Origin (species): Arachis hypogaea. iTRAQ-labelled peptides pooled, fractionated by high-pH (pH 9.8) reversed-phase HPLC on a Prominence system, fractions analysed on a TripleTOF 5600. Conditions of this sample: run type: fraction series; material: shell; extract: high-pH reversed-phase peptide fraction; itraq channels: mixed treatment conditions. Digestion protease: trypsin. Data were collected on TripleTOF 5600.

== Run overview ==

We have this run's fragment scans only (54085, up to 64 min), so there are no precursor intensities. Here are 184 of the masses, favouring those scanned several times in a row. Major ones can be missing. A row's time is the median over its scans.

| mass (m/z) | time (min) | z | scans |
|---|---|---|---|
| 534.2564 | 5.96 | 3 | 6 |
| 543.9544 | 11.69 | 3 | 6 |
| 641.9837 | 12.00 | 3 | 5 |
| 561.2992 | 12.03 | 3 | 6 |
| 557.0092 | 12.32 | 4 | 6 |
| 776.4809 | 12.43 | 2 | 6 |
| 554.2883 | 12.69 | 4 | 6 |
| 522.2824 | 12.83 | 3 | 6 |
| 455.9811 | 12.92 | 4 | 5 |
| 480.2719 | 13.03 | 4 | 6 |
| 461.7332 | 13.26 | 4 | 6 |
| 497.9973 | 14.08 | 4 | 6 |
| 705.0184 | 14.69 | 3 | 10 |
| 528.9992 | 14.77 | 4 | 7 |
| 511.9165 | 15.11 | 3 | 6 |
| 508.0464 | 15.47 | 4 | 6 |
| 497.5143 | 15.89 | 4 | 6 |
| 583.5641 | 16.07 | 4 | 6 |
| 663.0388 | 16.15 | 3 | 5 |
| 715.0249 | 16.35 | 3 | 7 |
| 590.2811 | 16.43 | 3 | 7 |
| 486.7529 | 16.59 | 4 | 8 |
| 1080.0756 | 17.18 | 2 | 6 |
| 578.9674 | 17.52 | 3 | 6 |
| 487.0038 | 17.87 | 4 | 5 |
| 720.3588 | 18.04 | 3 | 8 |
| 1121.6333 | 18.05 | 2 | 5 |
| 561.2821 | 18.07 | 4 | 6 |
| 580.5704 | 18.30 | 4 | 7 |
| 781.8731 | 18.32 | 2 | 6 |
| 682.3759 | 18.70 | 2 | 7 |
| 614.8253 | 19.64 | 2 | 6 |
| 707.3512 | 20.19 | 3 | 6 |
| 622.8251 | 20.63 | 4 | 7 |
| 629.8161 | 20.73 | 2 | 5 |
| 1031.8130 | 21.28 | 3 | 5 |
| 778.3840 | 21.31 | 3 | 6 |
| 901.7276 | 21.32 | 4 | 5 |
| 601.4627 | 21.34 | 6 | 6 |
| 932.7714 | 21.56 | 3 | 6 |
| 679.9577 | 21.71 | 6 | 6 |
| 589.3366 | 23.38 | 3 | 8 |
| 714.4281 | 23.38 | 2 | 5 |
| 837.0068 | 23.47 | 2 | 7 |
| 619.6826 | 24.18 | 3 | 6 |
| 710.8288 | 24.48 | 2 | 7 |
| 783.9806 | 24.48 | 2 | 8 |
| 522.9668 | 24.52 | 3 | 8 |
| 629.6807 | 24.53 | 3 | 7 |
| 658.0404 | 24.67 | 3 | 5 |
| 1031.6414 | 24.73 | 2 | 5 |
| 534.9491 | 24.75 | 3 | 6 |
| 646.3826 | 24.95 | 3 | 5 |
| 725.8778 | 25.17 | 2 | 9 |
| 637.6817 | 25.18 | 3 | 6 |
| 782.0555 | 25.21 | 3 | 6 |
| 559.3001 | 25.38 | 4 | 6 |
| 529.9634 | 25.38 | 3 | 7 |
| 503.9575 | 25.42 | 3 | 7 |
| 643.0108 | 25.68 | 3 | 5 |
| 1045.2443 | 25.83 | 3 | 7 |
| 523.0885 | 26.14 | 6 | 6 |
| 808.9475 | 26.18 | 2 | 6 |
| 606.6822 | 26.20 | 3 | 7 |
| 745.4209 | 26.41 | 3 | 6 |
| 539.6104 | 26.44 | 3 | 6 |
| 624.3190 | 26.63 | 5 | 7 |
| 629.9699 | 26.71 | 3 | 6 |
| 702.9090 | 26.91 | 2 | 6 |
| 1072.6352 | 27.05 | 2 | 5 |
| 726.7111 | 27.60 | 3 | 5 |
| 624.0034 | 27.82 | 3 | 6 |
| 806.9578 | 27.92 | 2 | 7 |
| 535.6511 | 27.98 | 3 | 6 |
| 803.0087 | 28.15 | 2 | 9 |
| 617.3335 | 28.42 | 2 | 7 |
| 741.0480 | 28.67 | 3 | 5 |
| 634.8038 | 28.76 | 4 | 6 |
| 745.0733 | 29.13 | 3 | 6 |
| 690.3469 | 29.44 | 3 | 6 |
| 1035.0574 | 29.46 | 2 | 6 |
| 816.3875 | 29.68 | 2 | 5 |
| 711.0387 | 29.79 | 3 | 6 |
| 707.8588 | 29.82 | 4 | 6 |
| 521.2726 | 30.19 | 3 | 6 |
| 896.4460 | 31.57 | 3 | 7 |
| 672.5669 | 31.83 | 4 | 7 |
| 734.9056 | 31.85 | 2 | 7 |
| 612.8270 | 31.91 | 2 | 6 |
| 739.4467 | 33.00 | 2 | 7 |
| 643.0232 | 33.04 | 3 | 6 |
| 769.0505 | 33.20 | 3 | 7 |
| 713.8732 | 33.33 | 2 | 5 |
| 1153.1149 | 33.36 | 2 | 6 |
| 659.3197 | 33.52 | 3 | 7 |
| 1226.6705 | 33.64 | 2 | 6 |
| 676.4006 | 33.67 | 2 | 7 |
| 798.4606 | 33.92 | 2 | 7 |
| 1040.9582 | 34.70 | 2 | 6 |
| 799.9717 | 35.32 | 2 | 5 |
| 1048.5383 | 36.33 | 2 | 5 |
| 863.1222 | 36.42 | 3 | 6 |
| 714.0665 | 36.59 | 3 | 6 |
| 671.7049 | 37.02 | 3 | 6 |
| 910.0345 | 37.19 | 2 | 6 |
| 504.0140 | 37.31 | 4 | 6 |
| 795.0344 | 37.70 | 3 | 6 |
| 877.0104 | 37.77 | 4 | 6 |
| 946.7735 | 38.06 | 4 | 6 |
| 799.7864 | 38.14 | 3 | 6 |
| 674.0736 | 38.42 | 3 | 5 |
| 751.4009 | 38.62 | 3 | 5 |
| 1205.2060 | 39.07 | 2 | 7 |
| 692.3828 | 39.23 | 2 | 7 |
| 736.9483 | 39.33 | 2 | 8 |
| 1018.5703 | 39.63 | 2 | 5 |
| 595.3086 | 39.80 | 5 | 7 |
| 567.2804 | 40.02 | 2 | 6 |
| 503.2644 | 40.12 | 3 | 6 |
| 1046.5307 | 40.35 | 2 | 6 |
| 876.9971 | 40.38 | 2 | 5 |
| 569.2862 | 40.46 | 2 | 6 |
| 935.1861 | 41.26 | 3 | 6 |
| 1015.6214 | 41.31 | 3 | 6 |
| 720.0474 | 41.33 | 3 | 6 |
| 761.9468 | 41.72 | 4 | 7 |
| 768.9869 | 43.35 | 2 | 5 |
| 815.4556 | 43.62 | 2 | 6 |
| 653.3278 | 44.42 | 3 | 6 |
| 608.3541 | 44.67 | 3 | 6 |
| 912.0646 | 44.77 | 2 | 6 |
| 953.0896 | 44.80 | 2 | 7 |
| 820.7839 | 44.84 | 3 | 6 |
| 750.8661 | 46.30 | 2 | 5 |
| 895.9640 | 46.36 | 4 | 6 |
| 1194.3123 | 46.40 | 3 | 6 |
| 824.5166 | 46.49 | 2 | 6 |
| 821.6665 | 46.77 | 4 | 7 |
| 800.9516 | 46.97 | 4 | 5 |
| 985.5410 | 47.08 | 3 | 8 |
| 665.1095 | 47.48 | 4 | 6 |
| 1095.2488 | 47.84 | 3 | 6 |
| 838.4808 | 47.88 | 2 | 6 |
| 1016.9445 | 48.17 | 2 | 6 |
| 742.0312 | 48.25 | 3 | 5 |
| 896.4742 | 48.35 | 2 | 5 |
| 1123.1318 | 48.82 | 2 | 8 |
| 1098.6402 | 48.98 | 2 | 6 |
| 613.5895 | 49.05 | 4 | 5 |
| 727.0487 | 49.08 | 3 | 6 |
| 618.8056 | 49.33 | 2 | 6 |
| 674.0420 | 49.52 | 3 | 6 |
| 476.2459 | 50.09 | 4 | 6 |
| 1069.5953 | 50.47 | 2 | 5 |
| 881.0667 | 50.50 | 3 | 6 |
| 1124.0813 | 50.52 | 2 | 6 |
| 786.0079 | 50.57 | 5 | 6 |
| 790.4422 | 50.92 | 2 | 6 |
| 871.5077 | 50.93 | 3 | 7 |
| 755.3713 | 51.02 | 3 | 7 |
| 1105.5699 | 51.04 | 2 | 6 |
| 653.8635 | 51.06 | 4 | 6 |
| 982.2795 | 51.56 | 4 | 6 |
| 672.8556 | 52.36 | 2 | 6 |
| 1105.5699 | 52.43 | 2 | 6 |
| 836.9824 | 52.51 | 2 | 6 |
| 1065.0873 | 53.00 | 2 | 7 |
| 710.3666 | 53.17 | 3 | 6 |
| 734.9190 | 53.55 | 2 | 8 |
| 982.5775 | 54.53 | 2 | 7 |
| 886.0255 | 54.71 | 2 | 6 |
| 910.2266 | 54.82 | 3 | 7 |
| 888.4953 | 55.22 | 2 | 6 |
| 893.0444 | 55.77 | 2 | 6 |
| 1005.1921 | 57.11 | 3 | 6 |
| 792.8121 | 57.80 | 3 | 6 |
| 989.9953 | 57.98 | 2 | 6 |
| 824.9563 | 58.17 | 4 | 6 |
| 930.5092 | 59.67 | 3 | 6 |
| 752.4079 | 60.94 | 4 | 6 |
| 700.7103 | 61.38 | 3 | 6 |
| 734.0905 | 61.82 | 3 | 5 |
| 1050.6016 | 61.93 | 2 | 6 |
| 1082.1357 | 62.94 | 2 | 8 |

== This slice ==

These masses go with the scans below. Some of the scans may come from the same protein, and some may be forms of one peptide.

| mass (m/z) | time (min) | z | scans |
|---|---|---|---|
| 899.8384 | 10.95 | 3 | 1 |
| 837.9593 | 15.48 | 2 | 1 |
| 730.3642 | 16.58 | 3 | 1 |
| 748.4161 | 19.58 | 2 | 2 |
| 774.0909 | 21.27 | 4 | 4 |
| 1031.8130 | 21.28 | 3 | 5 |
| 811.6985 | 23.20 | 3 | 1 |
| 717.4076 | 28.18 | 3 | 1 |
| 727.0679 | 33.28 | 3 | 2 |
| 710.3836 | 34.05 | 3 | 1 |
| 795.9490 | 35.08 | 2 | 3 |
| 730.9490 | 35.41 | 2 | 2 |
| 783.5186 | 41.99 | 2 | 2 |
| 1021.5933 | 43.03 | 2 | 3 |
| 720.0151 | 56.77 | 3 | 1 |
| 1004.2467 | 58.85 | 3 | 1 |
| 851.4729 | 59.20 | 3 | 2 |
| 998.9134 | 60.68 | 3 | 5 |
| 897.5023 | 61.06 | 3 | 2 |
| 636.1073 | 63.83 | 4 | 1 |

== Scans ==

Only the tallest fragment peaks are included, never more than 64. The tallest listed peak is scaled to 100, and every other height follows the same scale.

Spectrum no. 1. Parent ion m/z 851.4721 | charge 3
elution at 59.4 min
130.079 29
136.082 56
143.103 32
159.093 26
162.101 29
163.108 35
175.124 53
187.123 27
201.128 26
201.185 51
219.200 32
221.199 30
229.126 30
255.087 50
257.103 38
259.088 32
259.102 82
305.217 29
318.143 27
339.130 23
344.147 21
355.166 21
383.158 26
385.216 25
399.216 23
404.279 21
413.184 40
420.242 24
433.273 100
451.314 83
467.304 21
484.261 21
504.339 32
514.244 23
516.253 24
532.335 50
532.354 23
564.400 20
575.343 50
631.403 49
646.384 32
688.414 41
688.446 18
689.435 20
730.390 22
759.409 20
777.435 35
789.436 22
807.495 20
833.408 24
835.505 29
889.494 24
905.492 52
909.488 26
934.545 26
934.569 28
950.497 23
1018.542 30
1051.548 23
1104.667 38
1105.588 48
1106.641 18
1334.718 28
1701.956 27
Assignments:
  433.273 b1
  905.492 y8
  575.343 y5
  532.335 b2
  631.403 b3
  1105.588 y10
  688.414 b4
  1104.667 b8
  777.435 y7
  646.384 y6
  504.339 a2
  835.505 b5
  1334.718 b10
  934.569 b6
  1051.548 y20-H2O++
  759.409 y7-H2O
  807.495 a5
Leading candidate: [+304.2054]-QVVGFVGLDDLSLQMASSLIR - 0.99
Source protein: Ketose-bisphosphate aldolase class-II family protein (DS421_19g645800, A0A6B9V6H0)

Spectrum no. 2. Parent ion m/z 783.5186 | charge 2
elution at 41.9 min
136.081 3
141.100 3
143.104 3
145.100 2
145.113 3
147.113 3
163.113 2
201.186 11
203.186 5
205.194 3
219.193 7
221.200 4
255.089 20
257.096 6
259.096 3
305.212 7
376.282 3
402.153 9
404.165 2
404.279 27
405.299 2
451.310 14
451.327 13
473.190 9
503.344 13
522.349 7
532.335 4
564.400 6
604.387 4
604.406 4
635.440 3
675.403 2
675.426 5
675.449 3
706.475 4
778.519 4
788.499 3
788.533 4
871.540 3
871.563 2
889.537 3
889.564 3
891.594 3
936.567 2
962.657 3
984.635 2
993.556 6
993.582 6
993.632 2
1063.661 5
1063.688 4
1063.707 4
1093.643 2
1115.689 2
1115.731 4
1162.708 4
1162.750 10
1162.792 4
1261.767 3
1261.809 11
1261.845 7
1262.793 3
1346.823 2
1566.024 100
Assignments:
  404.279 b1
  451.310 y1
  503.344 b2
  305.212 cleaved tag
  564.400 y2
  675.426 b4
  778.519 y4
  1162.792 y8
  788.533 b5
  1063.707 y7
  604.406 b3
  1115.731 b8
  376.282 a1
  889.564 b6
  962.657 y6
  984.635 b7-H2O
  871.563 b6-H2O
Leading candidate: [+304.2054]-VVTALTLLK[+304.2054] - 0.99
Source protein: proteasome endopeptidase complex (Ahy_A05g023278, A0A445D336)

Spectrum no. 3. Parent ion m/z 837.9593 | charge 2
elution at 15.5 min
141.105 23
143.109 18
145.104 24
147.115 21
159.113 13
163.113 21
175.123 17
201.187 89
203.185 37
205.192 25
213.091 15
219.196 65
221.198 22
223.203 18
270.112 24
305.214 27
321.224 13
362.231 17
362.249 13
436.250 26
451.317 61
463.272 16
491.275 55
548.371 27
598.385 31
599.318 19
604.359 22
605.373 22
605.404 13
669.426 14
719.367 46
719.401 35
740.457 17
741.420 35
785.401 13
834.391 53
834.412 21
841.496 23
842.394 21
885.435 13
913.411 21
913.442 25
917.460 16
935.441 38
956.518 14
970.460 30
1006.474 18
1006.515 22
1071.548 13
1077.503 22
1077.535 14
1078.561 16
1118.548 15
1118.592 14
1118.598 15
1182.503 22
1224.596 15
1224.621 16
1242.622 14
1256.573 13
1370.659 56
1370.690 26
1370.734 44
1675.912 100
Assignments:
  451.317 y1
  491.275 b2
  719.401 b4
  598.385 y2
  305.214 cleaved tag
  841.496 y5
  604.359 b3
  1006.515 b7
  834.412 b5
  362.231 b1
  740.457 y4
  917.460 b6-H2O
  1224.596 b9
  956.518 y6
  669.426 y3
  1077.535 b8
  1071.548 y7
Leading candidate: [+304.2054]-GELDDTAAFK[+304.2054] - 0.99
Source protein: ATP citrate synthase (Ahy_A05g025243, A0A445D8E6)

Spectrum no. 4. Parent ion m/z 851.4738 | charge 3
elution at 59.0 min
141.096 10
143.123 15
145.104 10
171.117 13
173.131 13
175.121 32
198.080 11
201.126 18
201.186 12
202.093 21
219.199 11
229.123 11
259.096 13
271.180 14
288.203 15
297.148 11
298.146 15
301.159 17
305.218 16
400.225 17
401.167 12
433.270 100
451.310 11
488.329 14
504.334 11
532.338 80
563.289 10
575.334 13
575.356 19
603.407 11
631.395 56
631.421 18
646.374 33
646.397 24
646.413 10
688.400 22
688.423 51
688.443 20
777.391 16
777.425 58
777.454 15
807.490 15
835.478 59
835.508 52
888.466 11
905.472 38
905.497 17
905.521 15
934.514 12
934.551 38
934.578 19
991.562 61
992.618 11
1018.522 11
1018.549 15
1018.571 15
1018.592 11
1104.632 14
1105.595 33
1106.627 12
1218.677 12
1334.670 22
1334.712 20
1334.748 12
The same precursor as scan 1 and at about the same time. Shared peaks include scan 1's b5, b6, b10, y5, y6, y7, y8 and y10.
Assignments:
  433.270 b1
  532.338 b2
  777.425 y7
  835.508 b5
  688.423 b4
  1105.595 y10
  175.121 y1
  646.397 y6
  1334.712 b10
  934.578 b6
  575.356 y5
  905.497 y8
  288.203 y2
  1018.571 y9
  488.329 y4
  271.180 y2-NH3
  401.167 GLDD internal
  1218.677 y11
  888.466 y8-NH3
  603.407 a3
Leading candidate: [+304.2054]-QVVGFVGLDDLSLQMASSLIR - 0.99
Source protein: Ketose-bisphosphate aldolase class-II family protein (DS421_19g645800, A0A6B9V6H0)

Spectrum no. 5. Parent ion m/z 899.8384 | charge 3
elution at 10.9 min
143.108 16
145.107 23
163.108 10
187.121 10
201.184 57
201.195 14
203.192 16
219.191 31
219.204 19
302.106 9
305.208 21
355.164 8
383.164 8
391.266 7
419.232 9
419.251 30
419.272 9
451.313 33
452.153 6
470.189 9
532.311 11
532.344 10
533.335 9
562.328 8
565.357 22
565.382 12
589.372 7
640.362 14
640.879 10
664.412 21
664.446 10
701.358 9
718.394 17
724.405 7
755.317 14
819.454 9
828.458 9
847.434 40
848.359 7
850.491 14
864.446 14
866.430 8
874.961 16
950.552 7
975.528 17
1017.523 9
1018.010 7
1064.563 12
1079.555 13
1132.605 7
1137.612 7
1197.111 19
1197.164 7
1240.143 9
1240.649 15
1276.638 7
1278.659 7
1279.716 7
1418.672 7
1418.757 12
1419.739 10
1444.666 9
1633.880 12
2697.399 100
Assignments:
  847.434 b5
  451.313 y1
  419.251 b1
  565.357 y2
  305.208 cleaved tag
  664.412 y3
  718.394 b4
  874.961 b11++
  640.362 b6++
  850.491 y5
  1064.563 y7
  1633.880 b10
  1418.757 y11
  532.344 b2
  1017.523 b14++
  701.358 y11-NH3++
  866.430 b11-NH3++
  391.266 a1
  724.405 b8++
  1279.716 b6
Leading candidate: [+304.2054]-NLGEEK[+304.2054]PAGEDVADVNK[+304.2054] - 0.99
Source protein: Hyaluronan/mRNA-binding protein domain-containing protein (Ahy_A04g017818, A0A445DC77)

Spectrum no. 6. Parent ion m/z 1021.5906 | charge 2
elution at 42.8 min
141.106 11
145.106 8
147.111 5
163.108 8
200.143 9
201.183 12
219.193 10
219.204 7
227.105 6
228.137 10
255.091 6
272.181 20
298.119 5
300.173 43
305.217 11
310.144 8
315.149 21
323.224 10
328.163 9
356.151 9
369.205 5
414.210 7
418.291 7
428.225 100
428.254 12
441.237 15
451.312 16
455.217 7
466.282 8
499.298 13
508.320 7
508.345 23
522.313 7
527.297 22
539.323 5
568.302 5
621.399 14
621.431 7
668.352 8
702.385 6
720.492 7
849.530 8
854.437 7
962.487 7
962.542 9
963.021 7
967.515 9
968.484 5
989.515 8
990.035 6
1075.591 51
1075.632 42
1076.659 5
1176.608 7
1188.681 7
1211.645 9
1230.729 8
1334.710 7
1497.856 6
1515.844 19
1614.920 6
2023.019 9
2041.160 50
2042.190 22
Assignments:
  1075.632 b8
  508.345 y2
  451.312 y1
  499.298 b5
  428.254 b4
  962.542 y12-NH3++
  967.515 y5
  621.431 y3
  702.385 b10-H2O++
  1614.920 y9
Leading candidate: TLGRAGSK[+304.2054]C[+57.0215]WLGK[+304.2054] - 0.99
Source protein: H(+)-transporting two-sector ATPase (Ahy_A02g008531, A0A445EF65)

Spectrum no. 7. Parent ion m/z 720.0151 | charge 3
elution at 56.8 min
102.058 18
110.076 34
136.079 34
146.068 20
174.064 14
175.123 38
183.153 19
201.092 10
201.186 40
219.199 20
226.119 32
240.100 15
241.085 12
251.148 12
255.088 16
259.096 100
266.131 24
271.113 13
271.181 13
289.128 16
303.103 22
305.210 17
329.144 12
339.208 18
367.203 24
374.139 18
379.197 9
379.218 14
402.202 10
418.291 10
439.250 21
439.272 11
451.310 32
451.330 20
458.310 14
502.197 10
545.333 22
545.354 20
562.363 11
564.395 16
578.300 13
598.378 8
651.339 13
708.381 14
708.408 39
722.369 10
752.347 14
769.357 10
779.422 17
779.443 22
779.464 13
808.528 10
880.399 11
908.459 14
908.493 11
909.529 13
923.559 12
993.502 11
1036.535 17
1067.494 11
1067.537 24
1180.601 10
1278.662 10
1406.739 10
Assignments:
  708.408 y6
  545.333 y5
  303.103 b2
  779.443 y7
  374.139 b3
  1036.535 y9
  458.310 y4
  752.347 b6
  271.181 y2-NH3
  329.144 EAQ internal
  880.399 b7
  908.493 y8
  1406.739 y12
  1278.662 y11
  502.197 b4
Leading candidate: [+42.0106]-MEAQIHQLEQEAYSAVLR - 0.99
Source protein: Protein EMSY-LIKE (DS421_19g646380, A0A6B9V8K6)

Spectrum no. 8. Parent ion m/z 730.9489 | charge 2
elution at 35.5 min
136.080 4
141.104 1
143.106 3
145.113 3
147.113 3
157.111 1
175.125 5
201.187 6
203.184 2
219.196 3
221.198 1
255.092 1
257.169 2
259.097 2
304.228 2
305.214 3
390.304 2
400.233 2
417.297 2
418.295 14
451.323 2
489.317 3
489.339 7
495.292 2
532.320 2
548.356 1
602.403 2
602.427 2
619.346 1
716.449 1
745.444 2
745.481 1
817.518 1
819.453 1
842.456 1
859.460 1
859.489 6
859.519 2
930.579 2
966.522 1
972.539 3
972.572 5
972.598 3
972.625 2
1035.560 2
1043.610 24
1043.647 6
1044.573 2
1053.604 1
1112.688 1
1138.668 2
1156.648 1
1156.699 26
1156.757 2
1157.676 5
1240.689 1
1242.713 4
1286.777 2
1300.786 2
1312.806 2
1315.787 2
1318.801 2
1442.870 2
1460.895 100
Assignments:
  1460.895 p
  1043.610 y10
  418.295 b1
  489.339 b2
  859.489 y8
  972.572 y9
  390.304 a1
  745.444 y7
  930.579 b6
  1286.777 b10
  602.427 b3
  817.518 b5
  842.456 y8-NH3
  716.449 b4
Leading candidate: [+304.2054]-LAINTIGSLVR - 0.99
Source protein: Geranylgeranyl diphosphate reductase, chloroplastic (Ahy_A01g000099, A0A445EJB4)

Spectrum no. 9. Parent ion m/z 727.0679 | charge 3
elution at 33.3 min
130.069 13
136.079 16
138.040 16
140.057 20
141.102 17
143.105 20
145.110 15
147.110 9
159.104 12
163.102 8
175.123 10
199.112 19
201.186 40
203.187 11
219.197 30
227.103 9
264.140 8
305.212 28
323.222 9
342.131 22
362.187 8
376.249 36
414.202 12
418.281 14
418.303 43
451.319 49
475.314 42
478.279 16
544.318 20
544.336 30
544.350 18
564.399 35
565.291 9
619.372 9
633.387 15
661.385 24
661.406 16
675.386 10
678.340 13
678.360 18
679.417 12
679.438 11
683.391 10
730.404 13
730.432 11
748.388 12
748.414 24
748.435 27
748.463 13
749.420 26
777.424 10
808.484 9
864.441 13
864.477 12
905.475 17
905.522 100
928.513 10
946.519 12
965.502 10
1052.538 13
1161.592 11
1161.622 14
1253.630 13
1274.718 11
Assignments:
  905.522 y5
  451.319 y1
  418.303 b1
  475.314 b2
  564.399 y2
  305.212 cleaved tag
  748.435 b4
  342.131 PED internal
  661.406 b3
  1161.622 b8
  946.519 b6
  414.202 PTTN internal
  730.432 b4-H2O
  1274.718 b9
  679.438 y3
  928.513 b6-H2O
  808.484 y4
Leading candidate: [+304.2054]-LGWSPTTNLPEDLK[+304.2054] - 0.99
Source protein: NAD-dependent epimerase/dehydratase domain-containing protein (Ahy_B02g058171, A0A445AE11)

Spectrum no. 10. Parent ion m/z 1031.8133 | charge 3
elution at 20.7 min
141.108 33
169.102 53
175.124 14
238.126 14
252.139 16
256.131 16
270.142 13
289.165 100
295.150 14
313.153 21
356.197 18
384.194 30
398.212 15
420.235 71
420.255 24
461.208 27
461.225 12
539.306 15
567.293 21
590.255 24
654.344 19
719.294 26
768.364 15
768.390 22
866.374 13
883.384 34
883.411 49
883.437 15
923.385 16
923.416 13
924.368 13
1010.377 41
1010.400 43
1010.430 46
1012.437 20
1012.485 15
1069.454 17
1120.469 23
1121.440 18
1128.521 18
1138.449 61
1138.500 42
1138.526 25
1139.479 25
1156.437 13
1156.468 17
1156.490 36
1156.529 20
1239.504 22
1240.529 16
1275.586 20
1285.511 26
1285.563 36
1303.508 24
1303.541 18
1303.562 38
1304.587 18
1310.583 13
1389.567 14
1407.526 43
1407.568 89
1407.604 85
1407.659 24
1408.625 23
Assignments:
  289.165 y3
  1407.604 y14
  420.235 b1
  883.411 b5
  1010.430 y10
  1138.500 b8-H2O
  1303.562 b9
  1156.490 b8
  1285.563 b9-H2O
  461.208 y5
  719.294 y7
  1139.479 b8-NH3
  590.255 y6
  1120.469 y11-H2O
  768.390 b4
  1239.504 y12
  313.153 PASG internal
  1012.437 b6
  1275.586 a9
  654.344 b3
  1121.440 y11-NH3
  1069.454 b7
  923.385 y9
  256.131 PAS internal
  539.306 a2
  270.142 PAT internal
  1310.583 y13
  866.374 y8
Leading candidate: [+304.2054]-DFSNDEGSFPASGAPATQSGFEEGDGGR - 0.99
Source protein: Hyaluronan/mRNA-binding protein domain-containing protein (Ahy_A04g017818, A0A445DC77)

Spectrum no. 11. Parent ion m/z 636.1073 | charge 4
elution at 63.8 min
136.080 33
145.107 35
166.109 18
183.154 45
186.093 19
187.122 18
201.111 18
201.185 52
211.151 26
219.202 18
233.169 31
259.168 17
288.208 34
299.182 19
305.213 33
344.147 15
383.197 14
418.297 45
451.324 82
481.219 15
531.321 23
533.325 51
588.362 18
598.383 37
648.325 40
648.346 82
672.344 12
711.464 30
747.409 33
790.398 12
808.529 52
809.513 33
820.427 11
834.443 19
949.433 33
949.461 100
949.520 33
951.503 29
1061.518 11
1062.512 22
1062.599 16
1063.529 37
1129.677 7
Assignments:
  949.461 b6
  451.324 y1
  648.346 b3
  808.529 y4
  533.325 b2
  418.297 b1
  598.383 y2
  747.409 b4
  305.213 cleaved tag
  711.464 y3
  834.443 b5
  1062.599 y17++
Leading candidate: [+304.2054]-LDDVSDLLGGALFLPLFK[+304.2054] - 0.99
Source protein: Carotene epsilon-monooxygenase (Ahy_A02g005548, A0A445E764)

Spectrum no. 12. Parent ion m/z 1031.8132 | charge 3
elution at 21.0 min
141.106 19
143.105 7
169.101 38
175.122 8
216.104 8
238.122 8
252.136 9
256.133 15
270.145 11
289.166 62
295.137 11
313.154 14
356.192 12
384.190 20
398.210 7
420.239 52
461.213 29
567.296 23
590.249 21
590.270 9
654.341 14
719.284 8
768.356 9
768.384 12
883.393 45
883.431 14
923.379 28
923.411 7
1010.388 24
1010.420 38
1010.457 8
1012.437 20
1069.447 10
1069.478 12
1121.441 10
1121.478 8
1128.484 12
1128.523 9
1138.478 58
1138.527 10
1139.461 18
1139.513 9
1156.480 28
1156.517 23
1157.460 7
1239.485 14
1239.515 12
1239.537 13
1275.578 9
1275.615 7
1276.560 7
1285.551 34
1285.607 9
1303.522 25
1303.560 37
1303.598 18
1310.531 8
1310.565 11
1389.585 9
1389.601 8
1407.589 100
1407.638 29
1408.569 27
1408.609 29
The same precursor as scan 10 and at about the same time. Recurring here: that scan's y3, y5, y6, y7, y9, y10, y12 and y13.
Assignments:
  289.166 y3
  1138.478 y11
  420.239 b1
  883.393 b5
  1010.420 y10
  1303.560 b9
  1285.551 b9-H2O
  1407.638 y14
  461.213 y5
  923.379 y9
  1156.517 b8
  590.249 y6
  384.190 PASGA internal
  1012.437 b6
  1139.461 b8-NH3
  313.154 PASG internal
  654.341 b3
  768.384 b4
  1239.515 y12
  1069.478 b7
  270.145 PAT internal
  1310.565 y13
  1121.441 y11-NH3
  1275.578 a9
  252.136 PAT-H2O internal
  719.284 y7
  1389.601 y14-H2O
Leading candidate: [+304.2054]-DFSNDEGSFPASGAPATQSGFEEGDGGR - 0.99
Source protein: Hyaluronan/mRNA-binding protein domain-containing protein (Ahy_A04g017818, A0A445DC77)

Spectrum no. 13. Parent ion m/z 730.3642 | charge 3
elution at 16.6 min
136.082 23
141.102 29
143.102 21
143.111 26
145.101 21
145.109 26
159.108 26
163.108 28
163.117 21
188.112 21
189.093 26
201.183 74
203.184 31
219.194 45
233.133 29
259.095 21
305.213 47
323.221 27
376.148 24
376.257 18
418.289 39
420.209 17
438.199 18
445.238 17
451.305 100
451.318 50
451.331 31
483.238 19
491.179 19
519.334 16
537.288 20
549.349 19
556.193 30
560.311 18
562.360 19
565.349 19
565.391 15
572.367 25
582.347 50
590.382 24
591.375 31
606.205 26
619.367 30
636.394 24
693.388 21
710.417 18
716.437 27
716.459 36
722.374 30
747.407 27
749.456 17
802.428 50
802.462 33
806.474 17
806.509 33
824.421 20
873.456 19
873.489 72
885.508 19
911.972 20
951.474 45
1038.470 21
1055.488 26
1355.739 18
Assignments:
  451.318 y1
  305.213 cleaved tag
  802.462 b5
  1055.488 y6
  572.367 b3-H2O
  590.382 b3
  693.388 y3-NH3
  1038.470 y6-NH3
  710.417 y3
Leading candidate: [+304.2054]-ITAPDAPYDDDQMK[+304.2054] via the M+1 peak - 0.90
Source protein: Tudor domain-containing protein (Ahy_A06g030547, A0A445CWL1)

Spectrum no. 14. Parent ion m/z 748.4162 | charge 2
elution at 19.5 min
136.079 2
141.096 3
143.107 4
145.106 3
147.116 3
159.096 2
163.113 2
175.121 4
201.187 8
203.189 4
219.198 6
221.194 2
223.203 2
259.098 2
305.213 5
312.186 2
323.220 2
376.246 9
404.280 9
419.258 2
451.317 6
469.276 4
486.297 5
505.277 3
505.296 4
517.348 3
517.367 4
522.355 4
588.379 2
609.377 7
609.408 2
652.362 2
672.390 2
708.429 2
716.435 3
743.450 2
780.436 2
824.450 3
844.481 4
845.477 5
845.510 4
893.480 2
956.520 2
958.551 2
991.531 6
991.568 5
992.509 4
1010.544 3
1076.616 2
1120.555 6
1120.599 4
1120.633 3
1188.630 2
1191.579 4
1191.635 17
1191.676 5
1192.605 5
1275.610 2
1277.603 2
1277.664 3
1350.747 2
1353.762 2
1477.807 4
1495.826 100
Assignments:
  376.246 b1
  991.568 y9
  486.297 y4
  305.213 cleaved tag
  1120.599 y10
  469.276 y4-NH3
  505.296 b2
  175.121 y1
  844.481 y8
  1010.544 b7
  824.450 b5
  743.450 y7
  893.480 b6-H2O
  652.362 b3
Leading candidate: [+304.2054]-AEFTASVPLTR - 0.99
Source protein: CBM20 domain-containing protein (Ahy_B09g099418, A0A444XTP1)

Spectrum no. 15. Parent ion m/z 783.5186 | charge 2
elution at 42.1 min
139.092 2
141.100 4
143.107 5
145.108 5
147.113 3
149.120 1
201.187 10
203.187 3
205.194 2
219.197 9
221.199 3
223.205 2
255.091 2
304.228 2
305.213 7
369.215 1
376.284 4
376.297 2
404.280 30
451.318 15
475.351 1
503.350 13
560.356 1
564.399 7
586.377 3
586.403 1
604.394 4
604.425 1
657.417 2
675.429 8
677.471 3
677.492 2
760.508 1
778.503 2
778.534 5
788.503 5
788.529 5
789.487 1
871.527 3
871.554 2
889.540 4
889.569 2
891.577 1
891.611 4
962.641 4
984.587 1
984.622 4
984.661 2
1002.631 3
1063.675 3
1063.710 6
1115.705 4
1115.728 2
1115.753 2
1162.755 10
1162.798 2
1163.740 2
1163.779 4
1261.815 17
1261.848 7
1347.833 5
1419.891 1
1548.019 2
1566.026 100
Same precursor as scan 2 and at about the same time. Recurring here: scan 2's b5, b6, b8, y1, y2, y4, y6 and y7.
Assignments:
  404.280 b1
  451.318 y1
  503.350 b2
  1162.755 y8
  675.429 b4
  305.213 cleaved tag
  564.399 y2
  1063.710 y7
  788.529 b5
  778.534 y4
  604.394 b3
  891.611 y5
  962.641 y6
  376.284 a1
  984.622 b7-H2O
  1002.631 b7
  586.377 b3-H2O
  871.554 b6-H2O
  889.569 b6
  1115.728 b8
  677.492 y3
  657.417 b4-H2O
  475.351 a2
Leading candidate: [+304.2054]-VVTALTLLK[+304.2054] - 0.99
Source protein: proteasome endopeptidase complex (Ahy_A05g023278, A0A445D336)

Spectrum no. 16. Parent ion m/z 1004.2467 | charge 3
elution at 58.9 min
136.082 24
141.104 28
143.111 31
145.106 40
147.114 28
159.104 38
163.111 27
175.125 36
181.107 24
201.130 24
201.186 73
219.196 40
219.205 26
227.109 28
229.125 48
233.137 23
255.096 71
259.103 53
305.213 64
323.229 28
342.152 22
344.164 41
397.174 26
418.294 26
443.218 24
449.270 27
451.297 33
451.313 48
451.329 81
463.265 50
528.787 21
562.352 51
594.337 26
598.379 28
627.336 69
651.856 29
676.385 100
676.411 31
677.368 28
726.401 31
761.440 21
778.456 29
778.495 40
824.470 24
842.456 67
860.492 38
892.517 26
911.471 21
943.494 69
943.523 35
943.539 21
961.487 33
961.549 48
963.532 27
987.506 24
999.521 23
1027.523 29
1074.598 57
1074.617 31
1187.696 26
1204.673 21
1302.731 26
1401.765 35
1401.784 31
Assignments:
  676.385 b4
  627.336 PSTLLD internal
  842.456 b6-H2O
  305.213 cleaved tag
  562.352 b3
  451.313 y1
  860.492 b6
  943.523 b7-H2O
  1401.784 b11
  1074.617 b8
  598.379 y2
  449.270 b2
  1187.696 b9
  1302.731 b10
  892.517 y5-CH4SO
  824.470 y4-H2O
  443.218 DVLD internal
Leading candidate: [+304.2054]-SGLNPSTLLDVLDLGAIANPM[+15.9949]FK[+304.2054] - 0.90
Source protein: Glyoxylate/succinic semialdehyde reductase (Ahy_A02g009788, A0A445EID0)

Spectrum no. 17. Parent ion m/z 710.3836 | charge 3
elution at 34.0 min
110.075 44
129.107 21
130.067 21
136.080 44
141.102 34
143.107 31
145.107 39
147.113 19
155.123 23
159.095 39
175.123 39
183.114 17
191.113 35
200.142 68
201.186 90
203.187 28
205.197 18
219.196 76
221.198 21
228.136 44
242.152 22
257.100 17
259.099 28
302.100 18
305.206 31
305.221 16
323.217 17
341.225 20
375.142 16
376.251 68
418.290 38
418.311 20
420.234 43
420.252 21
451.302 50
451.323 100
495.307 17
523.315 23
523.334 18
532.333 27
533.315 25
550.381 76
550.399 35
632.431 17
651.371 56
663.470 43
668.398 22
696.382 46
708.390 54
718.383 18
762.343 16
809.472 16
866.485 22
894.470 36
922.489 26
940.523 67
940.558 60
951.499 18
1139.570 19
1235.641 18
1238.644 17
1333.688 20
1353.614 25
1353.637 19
Assignments:
  451.323 y1
  550.381 y2
  376.251 b1
  651.371 b3
  708.390 b4
  663.470 y3
  894.470 b5
  523.315 b2
  866.485 a5
  1353.637 b10
  302.100 DEG internal
  951.499 b6
Leading candidate: [+304.2054]-AFQGWGTDEGLIVK[+304.2054] - 0.99
Source protein: Annexin (Ahy_B03g062254, A0A444ZTI1)

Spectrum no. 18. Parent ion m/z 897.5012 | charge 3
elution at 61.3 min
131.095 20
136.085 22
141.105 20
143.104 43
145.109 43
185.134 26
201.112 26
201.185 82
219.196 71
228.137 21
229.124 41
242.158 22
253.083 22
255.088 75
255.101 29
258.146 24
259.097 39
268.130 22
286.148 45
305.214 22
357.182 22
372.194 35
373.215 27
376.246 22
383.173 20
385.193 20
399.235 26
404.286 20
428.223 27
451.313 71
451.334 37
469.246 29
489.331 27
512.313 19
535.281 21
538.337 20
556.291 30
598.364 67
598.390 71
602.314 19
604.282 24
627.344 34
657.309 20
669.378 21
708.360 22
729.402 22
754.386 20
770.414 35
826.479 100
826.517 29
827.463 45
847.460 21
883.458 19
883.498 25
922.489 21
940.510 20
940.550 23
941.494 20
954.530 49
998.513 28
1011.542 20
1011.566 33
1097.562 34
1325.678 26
Assignments:
  826.479 y4
  451.313 y1
  598.390 y2
  372.194 b4
  770.414 b8
  1097.562 b11
  1011.566 y6
  469.246 b5
  998.513 b10
  1325.678 b13
  883.498 b9
  258.146 b3
  305.214 cleaved tag
  657.309 b7
  940.510 y5
  512.313 PSTLL internal
Leading candidate: SGLNPSTLLDVLDLGAIANPMFK[+304.2054] - 0.99
Source protein: Glyoxylate/succinic semialdehyde reductase (Ahy_A02g009788, A0A445EID0)

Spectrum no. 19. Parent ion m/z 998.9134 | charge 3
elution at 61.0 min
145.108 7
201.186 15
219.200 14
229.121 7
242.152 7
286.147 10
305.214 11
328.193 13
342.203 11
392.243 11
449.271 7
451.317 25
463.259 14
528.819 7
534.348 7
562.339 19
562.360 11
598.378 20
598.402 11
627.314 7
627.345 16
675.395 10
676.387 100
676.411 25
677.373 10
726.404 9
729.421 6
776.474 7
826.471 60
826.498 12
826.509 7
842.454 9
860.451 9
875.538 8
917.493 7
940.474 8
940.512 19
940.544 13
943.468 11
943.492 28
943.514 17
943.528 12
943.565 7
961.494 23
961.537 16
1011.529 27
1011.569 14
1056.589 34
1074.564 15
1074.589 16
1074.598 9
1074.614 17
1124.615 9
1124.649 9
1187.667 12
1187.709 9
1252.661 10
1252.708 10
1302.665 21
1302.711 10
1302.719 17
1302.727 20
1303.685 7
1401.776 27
Relative to scan 18, the neutral mass is about 304.24 Da heavier. Recurring here: scan 18's y1, y2, y4, y5 and y6. Shifted by that mass: that scan's b7 to 961.537, b9 to 1187.709, b11 to 1401.776.
Assignments:
  676.387 b4
  826.471 y4
  1056.589 b8-H2O
  1401.776 b11
  451.317 y1
  598.378 y2
  940.512 y5
  1074.614 b8
  943.514 b7-H2O
  1302.719 b10
  961.537 b7
  1011.569 y6
  342.203 LLD internal
  562.360 b3
  305.214 cleaved tag
  392.243 b1
  1252.708 y9
  1187.709 b9
  1124.649 y7
  842.454 b6-H2O
  534.348 a3
  449.271 b2
  729.421 y3
Leading candidate: [+304.2054]-SGLNPSTLLDVLDLGAIANPMFK[+304.2054] - 0.99
Source protein: Glyoxylate/succinic semialdehyde reductase (Ahy_A02g009788, A0A445EID0)

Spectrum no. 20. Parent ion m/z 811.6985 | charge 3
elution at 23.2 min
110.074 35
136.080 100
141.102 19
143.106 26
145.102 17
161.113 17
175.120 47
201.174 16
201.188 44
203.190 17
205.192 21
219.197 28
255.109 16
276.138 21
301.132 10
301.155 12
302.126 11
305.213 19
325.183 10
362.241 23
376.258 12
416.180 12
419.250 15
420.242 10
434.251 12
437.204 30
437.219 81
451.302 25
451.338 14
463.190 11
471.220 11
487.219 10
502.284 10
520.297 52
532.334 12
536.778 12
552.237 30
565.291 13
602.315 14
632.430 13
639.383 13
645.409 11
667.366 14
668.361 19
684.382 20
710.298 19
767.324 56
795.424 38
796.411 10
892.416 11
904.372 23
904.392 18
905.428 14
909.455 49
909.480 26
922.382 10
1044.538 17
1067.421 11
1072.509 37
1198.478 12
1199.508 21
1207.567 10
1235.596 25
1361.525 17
Assignments:
  437.219 y3
  767.324 y7
  520.297 b3
  175.120 y1
  795.424 b5
  1072.509 b7
  110.074 imm. H
  552.237 y4
  909.480 b6
  1235.596 b8
  362.241 b1
  305.213 cleaved tag
  710.298 y6
  904.392 y8
  1044.538 a7
  1361.525 y11
  419.250 b2
  667.366 b4
  1198.478 y10
  502.284 b3-H2O
Leading candidate: [+304.2054]-GGTFQNYYMYHGGTN[+0.9840]FDR - 0.98
Source protein: Beta-galactosidase (Ahy_A08g039298, A0A445BVV8)

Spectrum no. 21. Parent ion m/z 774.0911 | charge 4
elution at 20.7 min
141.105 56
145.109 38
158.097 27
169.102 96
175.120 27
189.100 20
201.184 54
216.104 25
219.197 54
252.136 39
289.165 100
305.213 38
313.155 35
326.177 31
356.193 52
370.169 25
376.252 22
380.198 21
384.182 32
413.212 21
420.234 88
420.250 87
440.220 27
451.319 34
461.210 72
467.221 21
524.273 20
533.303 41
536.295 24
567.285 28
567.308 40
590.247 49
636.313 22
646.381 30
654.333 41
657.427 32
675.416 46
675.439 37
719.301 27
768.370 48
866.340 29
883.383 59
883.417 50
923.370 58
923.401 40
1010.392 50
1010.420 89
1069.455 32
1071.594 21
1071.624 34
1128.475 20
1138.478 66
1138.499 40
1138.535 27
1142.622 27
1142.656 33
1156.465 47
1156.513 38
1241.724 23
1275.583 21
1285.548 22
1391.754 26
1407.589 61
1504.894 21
Same neutral mass as scan 12, in a different charge state and at about the same time. Recurring here: scan 12's b8, y3, y5, y6, y7, y9, y10 and y11.
Assignments:
  289.165 y3
  1010.420 y10
  420.234 b1
  461.210 y5
  1138.478 y11
  1407.589 y14
  923.370 y9
  883.417 b5
  590.247 y6
  768.370 b4
  654.333 b3
  1138.499 b8-H2O
  567.308 b2
  305.213 cleaved tag
  1156.513 b8
  1069.455 b7
  719.301 y7
  175.120 y1
  1285.548 b9-H2O
Leading candidate: [+304.2054]-DFSNDEGSFPASGAPATQSGFEEGDGGR - 0.99
Source protein: Hyaluronan/mRNA-binding protein domain-containing protein (Ahy_A04g017818, A0A445DC77)

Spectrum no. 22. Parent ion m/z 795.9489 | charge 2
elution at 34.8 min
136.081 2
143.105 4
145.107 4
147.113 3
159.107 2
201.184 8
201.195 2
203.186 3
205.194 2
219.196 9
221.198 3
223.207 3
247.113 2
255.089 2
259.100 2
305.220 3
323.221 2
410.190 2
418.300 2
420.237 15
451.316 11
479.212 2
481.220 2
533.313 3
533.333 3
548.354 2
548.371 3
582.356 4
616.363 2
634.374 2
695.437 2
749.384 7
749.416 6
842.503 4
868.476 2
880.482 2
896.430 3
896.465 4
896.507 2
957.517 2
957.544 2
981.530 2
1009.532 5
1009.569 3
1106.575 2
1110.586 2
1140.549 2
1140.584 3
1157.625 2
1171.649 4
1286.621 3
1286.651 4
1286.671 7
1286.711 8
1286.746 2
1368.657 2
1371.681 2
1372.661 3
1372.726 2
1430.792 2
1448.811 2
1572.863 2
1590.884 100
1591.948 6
Assignments:
  1590.884 p
  420.237 b1
  451.316 y1
  749.384 b4
  896.465 b5
  582.356 y2
  1171.649 y7
  842.503 y4
  1140.584 b7
  533.333 b2
  1009.569 b6
  634.374 b3
  695.437 y3
  957.544 y5
  616.363 b3-H2O
Leading candidate: [+304.2054]-DLTDFLMK[+304.2054] - 0.99
Source protein: a variant or close relative of Actin (Ahy_A10g048551, A0A445B5F8)

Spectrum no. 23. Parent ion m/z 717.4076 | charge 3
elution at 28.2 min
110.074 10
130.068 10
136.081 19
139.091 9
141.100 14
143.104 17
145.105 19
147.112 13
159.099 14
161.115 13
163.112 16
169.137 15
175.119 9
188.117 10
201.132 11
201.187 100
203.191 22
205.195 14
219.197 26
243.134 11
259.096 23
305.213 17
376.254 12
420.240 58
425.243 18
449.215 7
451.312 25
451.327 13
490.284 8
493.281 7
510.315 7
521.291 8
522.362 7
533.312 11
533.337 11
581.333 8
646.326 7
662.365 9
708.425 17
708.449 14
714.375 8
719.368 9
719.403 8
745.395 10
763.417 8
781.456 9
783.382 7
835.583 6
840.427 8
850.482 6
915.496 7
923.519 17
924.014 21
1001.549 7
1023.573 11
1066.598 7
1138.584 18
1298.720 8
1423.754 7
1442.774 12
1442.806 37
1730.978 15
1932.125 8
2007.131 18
Assignments:
  420.240 b1
  1442.806 b10
  451.312 y1
  708.425 y3
  305.213 cleaved tag
  1730.978 y12
  745.395 b4-H2O
  662.365 b3
  763.417 b4
  1001.549 b6-NH3
  522.362 y2
  850.482 b12++
Leading candidate: [+304.2054]-DLETVRPVIDWAK[+304.2054] - 0.99
Source protein: NAD-dependent epimerase/dehydratase domain-containing protein (Ahy_B02g058171, A0A445AE11)

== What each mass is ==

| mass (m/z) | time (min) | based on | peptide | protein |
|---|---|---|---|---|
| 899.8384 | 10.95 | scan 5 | [+304.2054]-NLGEEK[+304.2054]PAGEDVADVNK[+304.2054] | Hyaluronan/mRNA-binding protein domain-containing protein (A0A445DC77) |
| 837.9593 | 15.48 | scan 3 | [+304.2054]-GELDDTAAFK[+304.2054] | ATP citrate synthase (A0A445D8E6) |
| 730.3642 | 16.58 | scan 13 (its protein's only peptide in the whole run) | [+304.2054]-ITAPDAPYDDDQMK[+304.2054] via the M+1 peak | Tudor domain-containing protein (A0A445CWL1) (rests on one peptide) |
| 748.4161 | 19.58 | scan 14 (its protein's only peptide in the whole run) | [+304.2054]-AEFTASVPLTR | CBM20 domain-containing protein (A0A444XTP1) (rests on one peptide) |
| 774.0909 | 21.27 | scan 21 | [+304.2054]-DFSNDEGSFPASGAPATQSGFEEGDGGR | Hyaluronan/mRNA-binding protein domain-containing protein (A0A445DC77) |
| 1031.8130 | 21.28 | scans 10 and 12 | [+304.2054]-DFSNDEGSFPASGAPATQSGFEEGDGGR | Hyaluronan/mRNA-binding protein domain-containing protein (A0A445DC77) |
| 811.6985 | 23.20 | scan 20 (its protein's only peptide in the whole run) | [+304.2054]-GGTFQNYYMYHGGTN[+0.9840]FDR | Beta-galactosidase (A0A445BVV8) (rests on one peptide) |
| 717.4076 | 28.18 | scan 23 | [+304.2054]-DLETVRPVIDWAK[+304.2054] | NAD-dependent epimerase/dehydratase domain-containing protein (A0A445AE11) |
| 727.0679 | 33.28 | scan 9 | [+304.2054]-LGWSPTTNLPEDLK[+304.2054] | NAD-dependent epimerase/dehydratase domain-containing protein (A0A445AE11) |
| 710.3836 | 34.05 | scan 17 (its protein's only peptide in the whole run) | [+304.2054]-AFQGWGTDEGLIVK[+304.2054] | Annexin (A0A444ZTI1) (rests on one peptide) |
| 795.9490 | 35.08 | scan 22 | [+304.2054]-DLTDFLMK[+304.2054] | a variant or close relative of Actin (A0A445B5F8) |
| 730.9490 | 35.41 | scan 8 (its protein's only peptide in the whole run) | [+304.2054]-LAINTIGSLVR | Geranylgeranyl diphosphate reductase, chloroplastic (A0A445EJB4) (rests on one peptide) |
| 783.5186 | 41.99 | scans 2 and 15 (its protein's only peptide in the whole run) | [+304.2054]-VVTALTLLK[+304.2054] | proteasome endopeptidase complex (A0A445D336) (rests on one peptide) |
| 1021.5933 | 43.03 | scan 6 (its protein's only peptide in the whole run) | TLGRAGSK[+304.2054]C[+57.0215]WLGK[+304.2054] | H(+)-transporting two-sector ATPase (A0A445EF65) (rests on one peptide) |
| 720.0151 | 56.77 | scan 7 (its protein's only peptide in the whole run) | [+42.0106]-MEAQIHQLEQEAYSAVLR | Protein EMSY-LIKE (A0A6B9V8K6) (rests on one peptide) |
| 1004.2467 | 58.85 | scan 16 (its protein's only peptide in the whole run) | [+304.2054]-SGLNPSTLLDVLDLGAIANPM[+15.9949]FK[+304.2054] | Glyoxylate/succinic semialdehyde reductase (A0A445EID0) (rests on one peptide) |
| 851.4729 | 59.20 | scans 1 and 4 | [+304.2054]-QVVGFVGLDDLSLQMASSLIR | Ketose-bisphosphate aldolase class-II family protein (A0A6B9V6H0) |
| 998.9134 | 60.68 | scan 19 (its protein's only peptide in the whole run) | [+304.2054]-SGLNPSTLLDVLDLGAIANPMFK[+304.2054] | Glyoxylate/succinic semialdehyde reductase (A0A445EID0) (rests on one peptide) |
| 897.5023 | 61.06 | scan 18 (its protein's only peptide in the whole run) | SGLNPSTLLDVLDLGAIANPMFK[+304.2054] | Glyoxylate/succinic semialdehyde reductase (A0A445EID0) (rests on one peptide) |
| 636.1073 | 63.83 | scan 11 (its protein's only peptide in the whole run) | [+304.2054]-LDDVSDLLGGALFLPLFK[+304.2054] | Carotene epsilon-monooxygenase (A0A445E764) (rests on one peptide) |

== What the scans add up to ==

- Scans 5, 10, 12 and 21: 2 peptides of Hyaluronan/mRNA-binding protein domain-containing protein (Ahy_A04g017818, A0A445DC77). These scans cover residues 100-127 and 207-223 of its 366 residues.
- Scans 9 and 23: 2 peptides of NAD-dependent epimerase/dehydratase domain-containing protein (Ahy_B02g058171, A0A445AE11). These scans cover residues 171-183 and 362-375 of its 409 residues.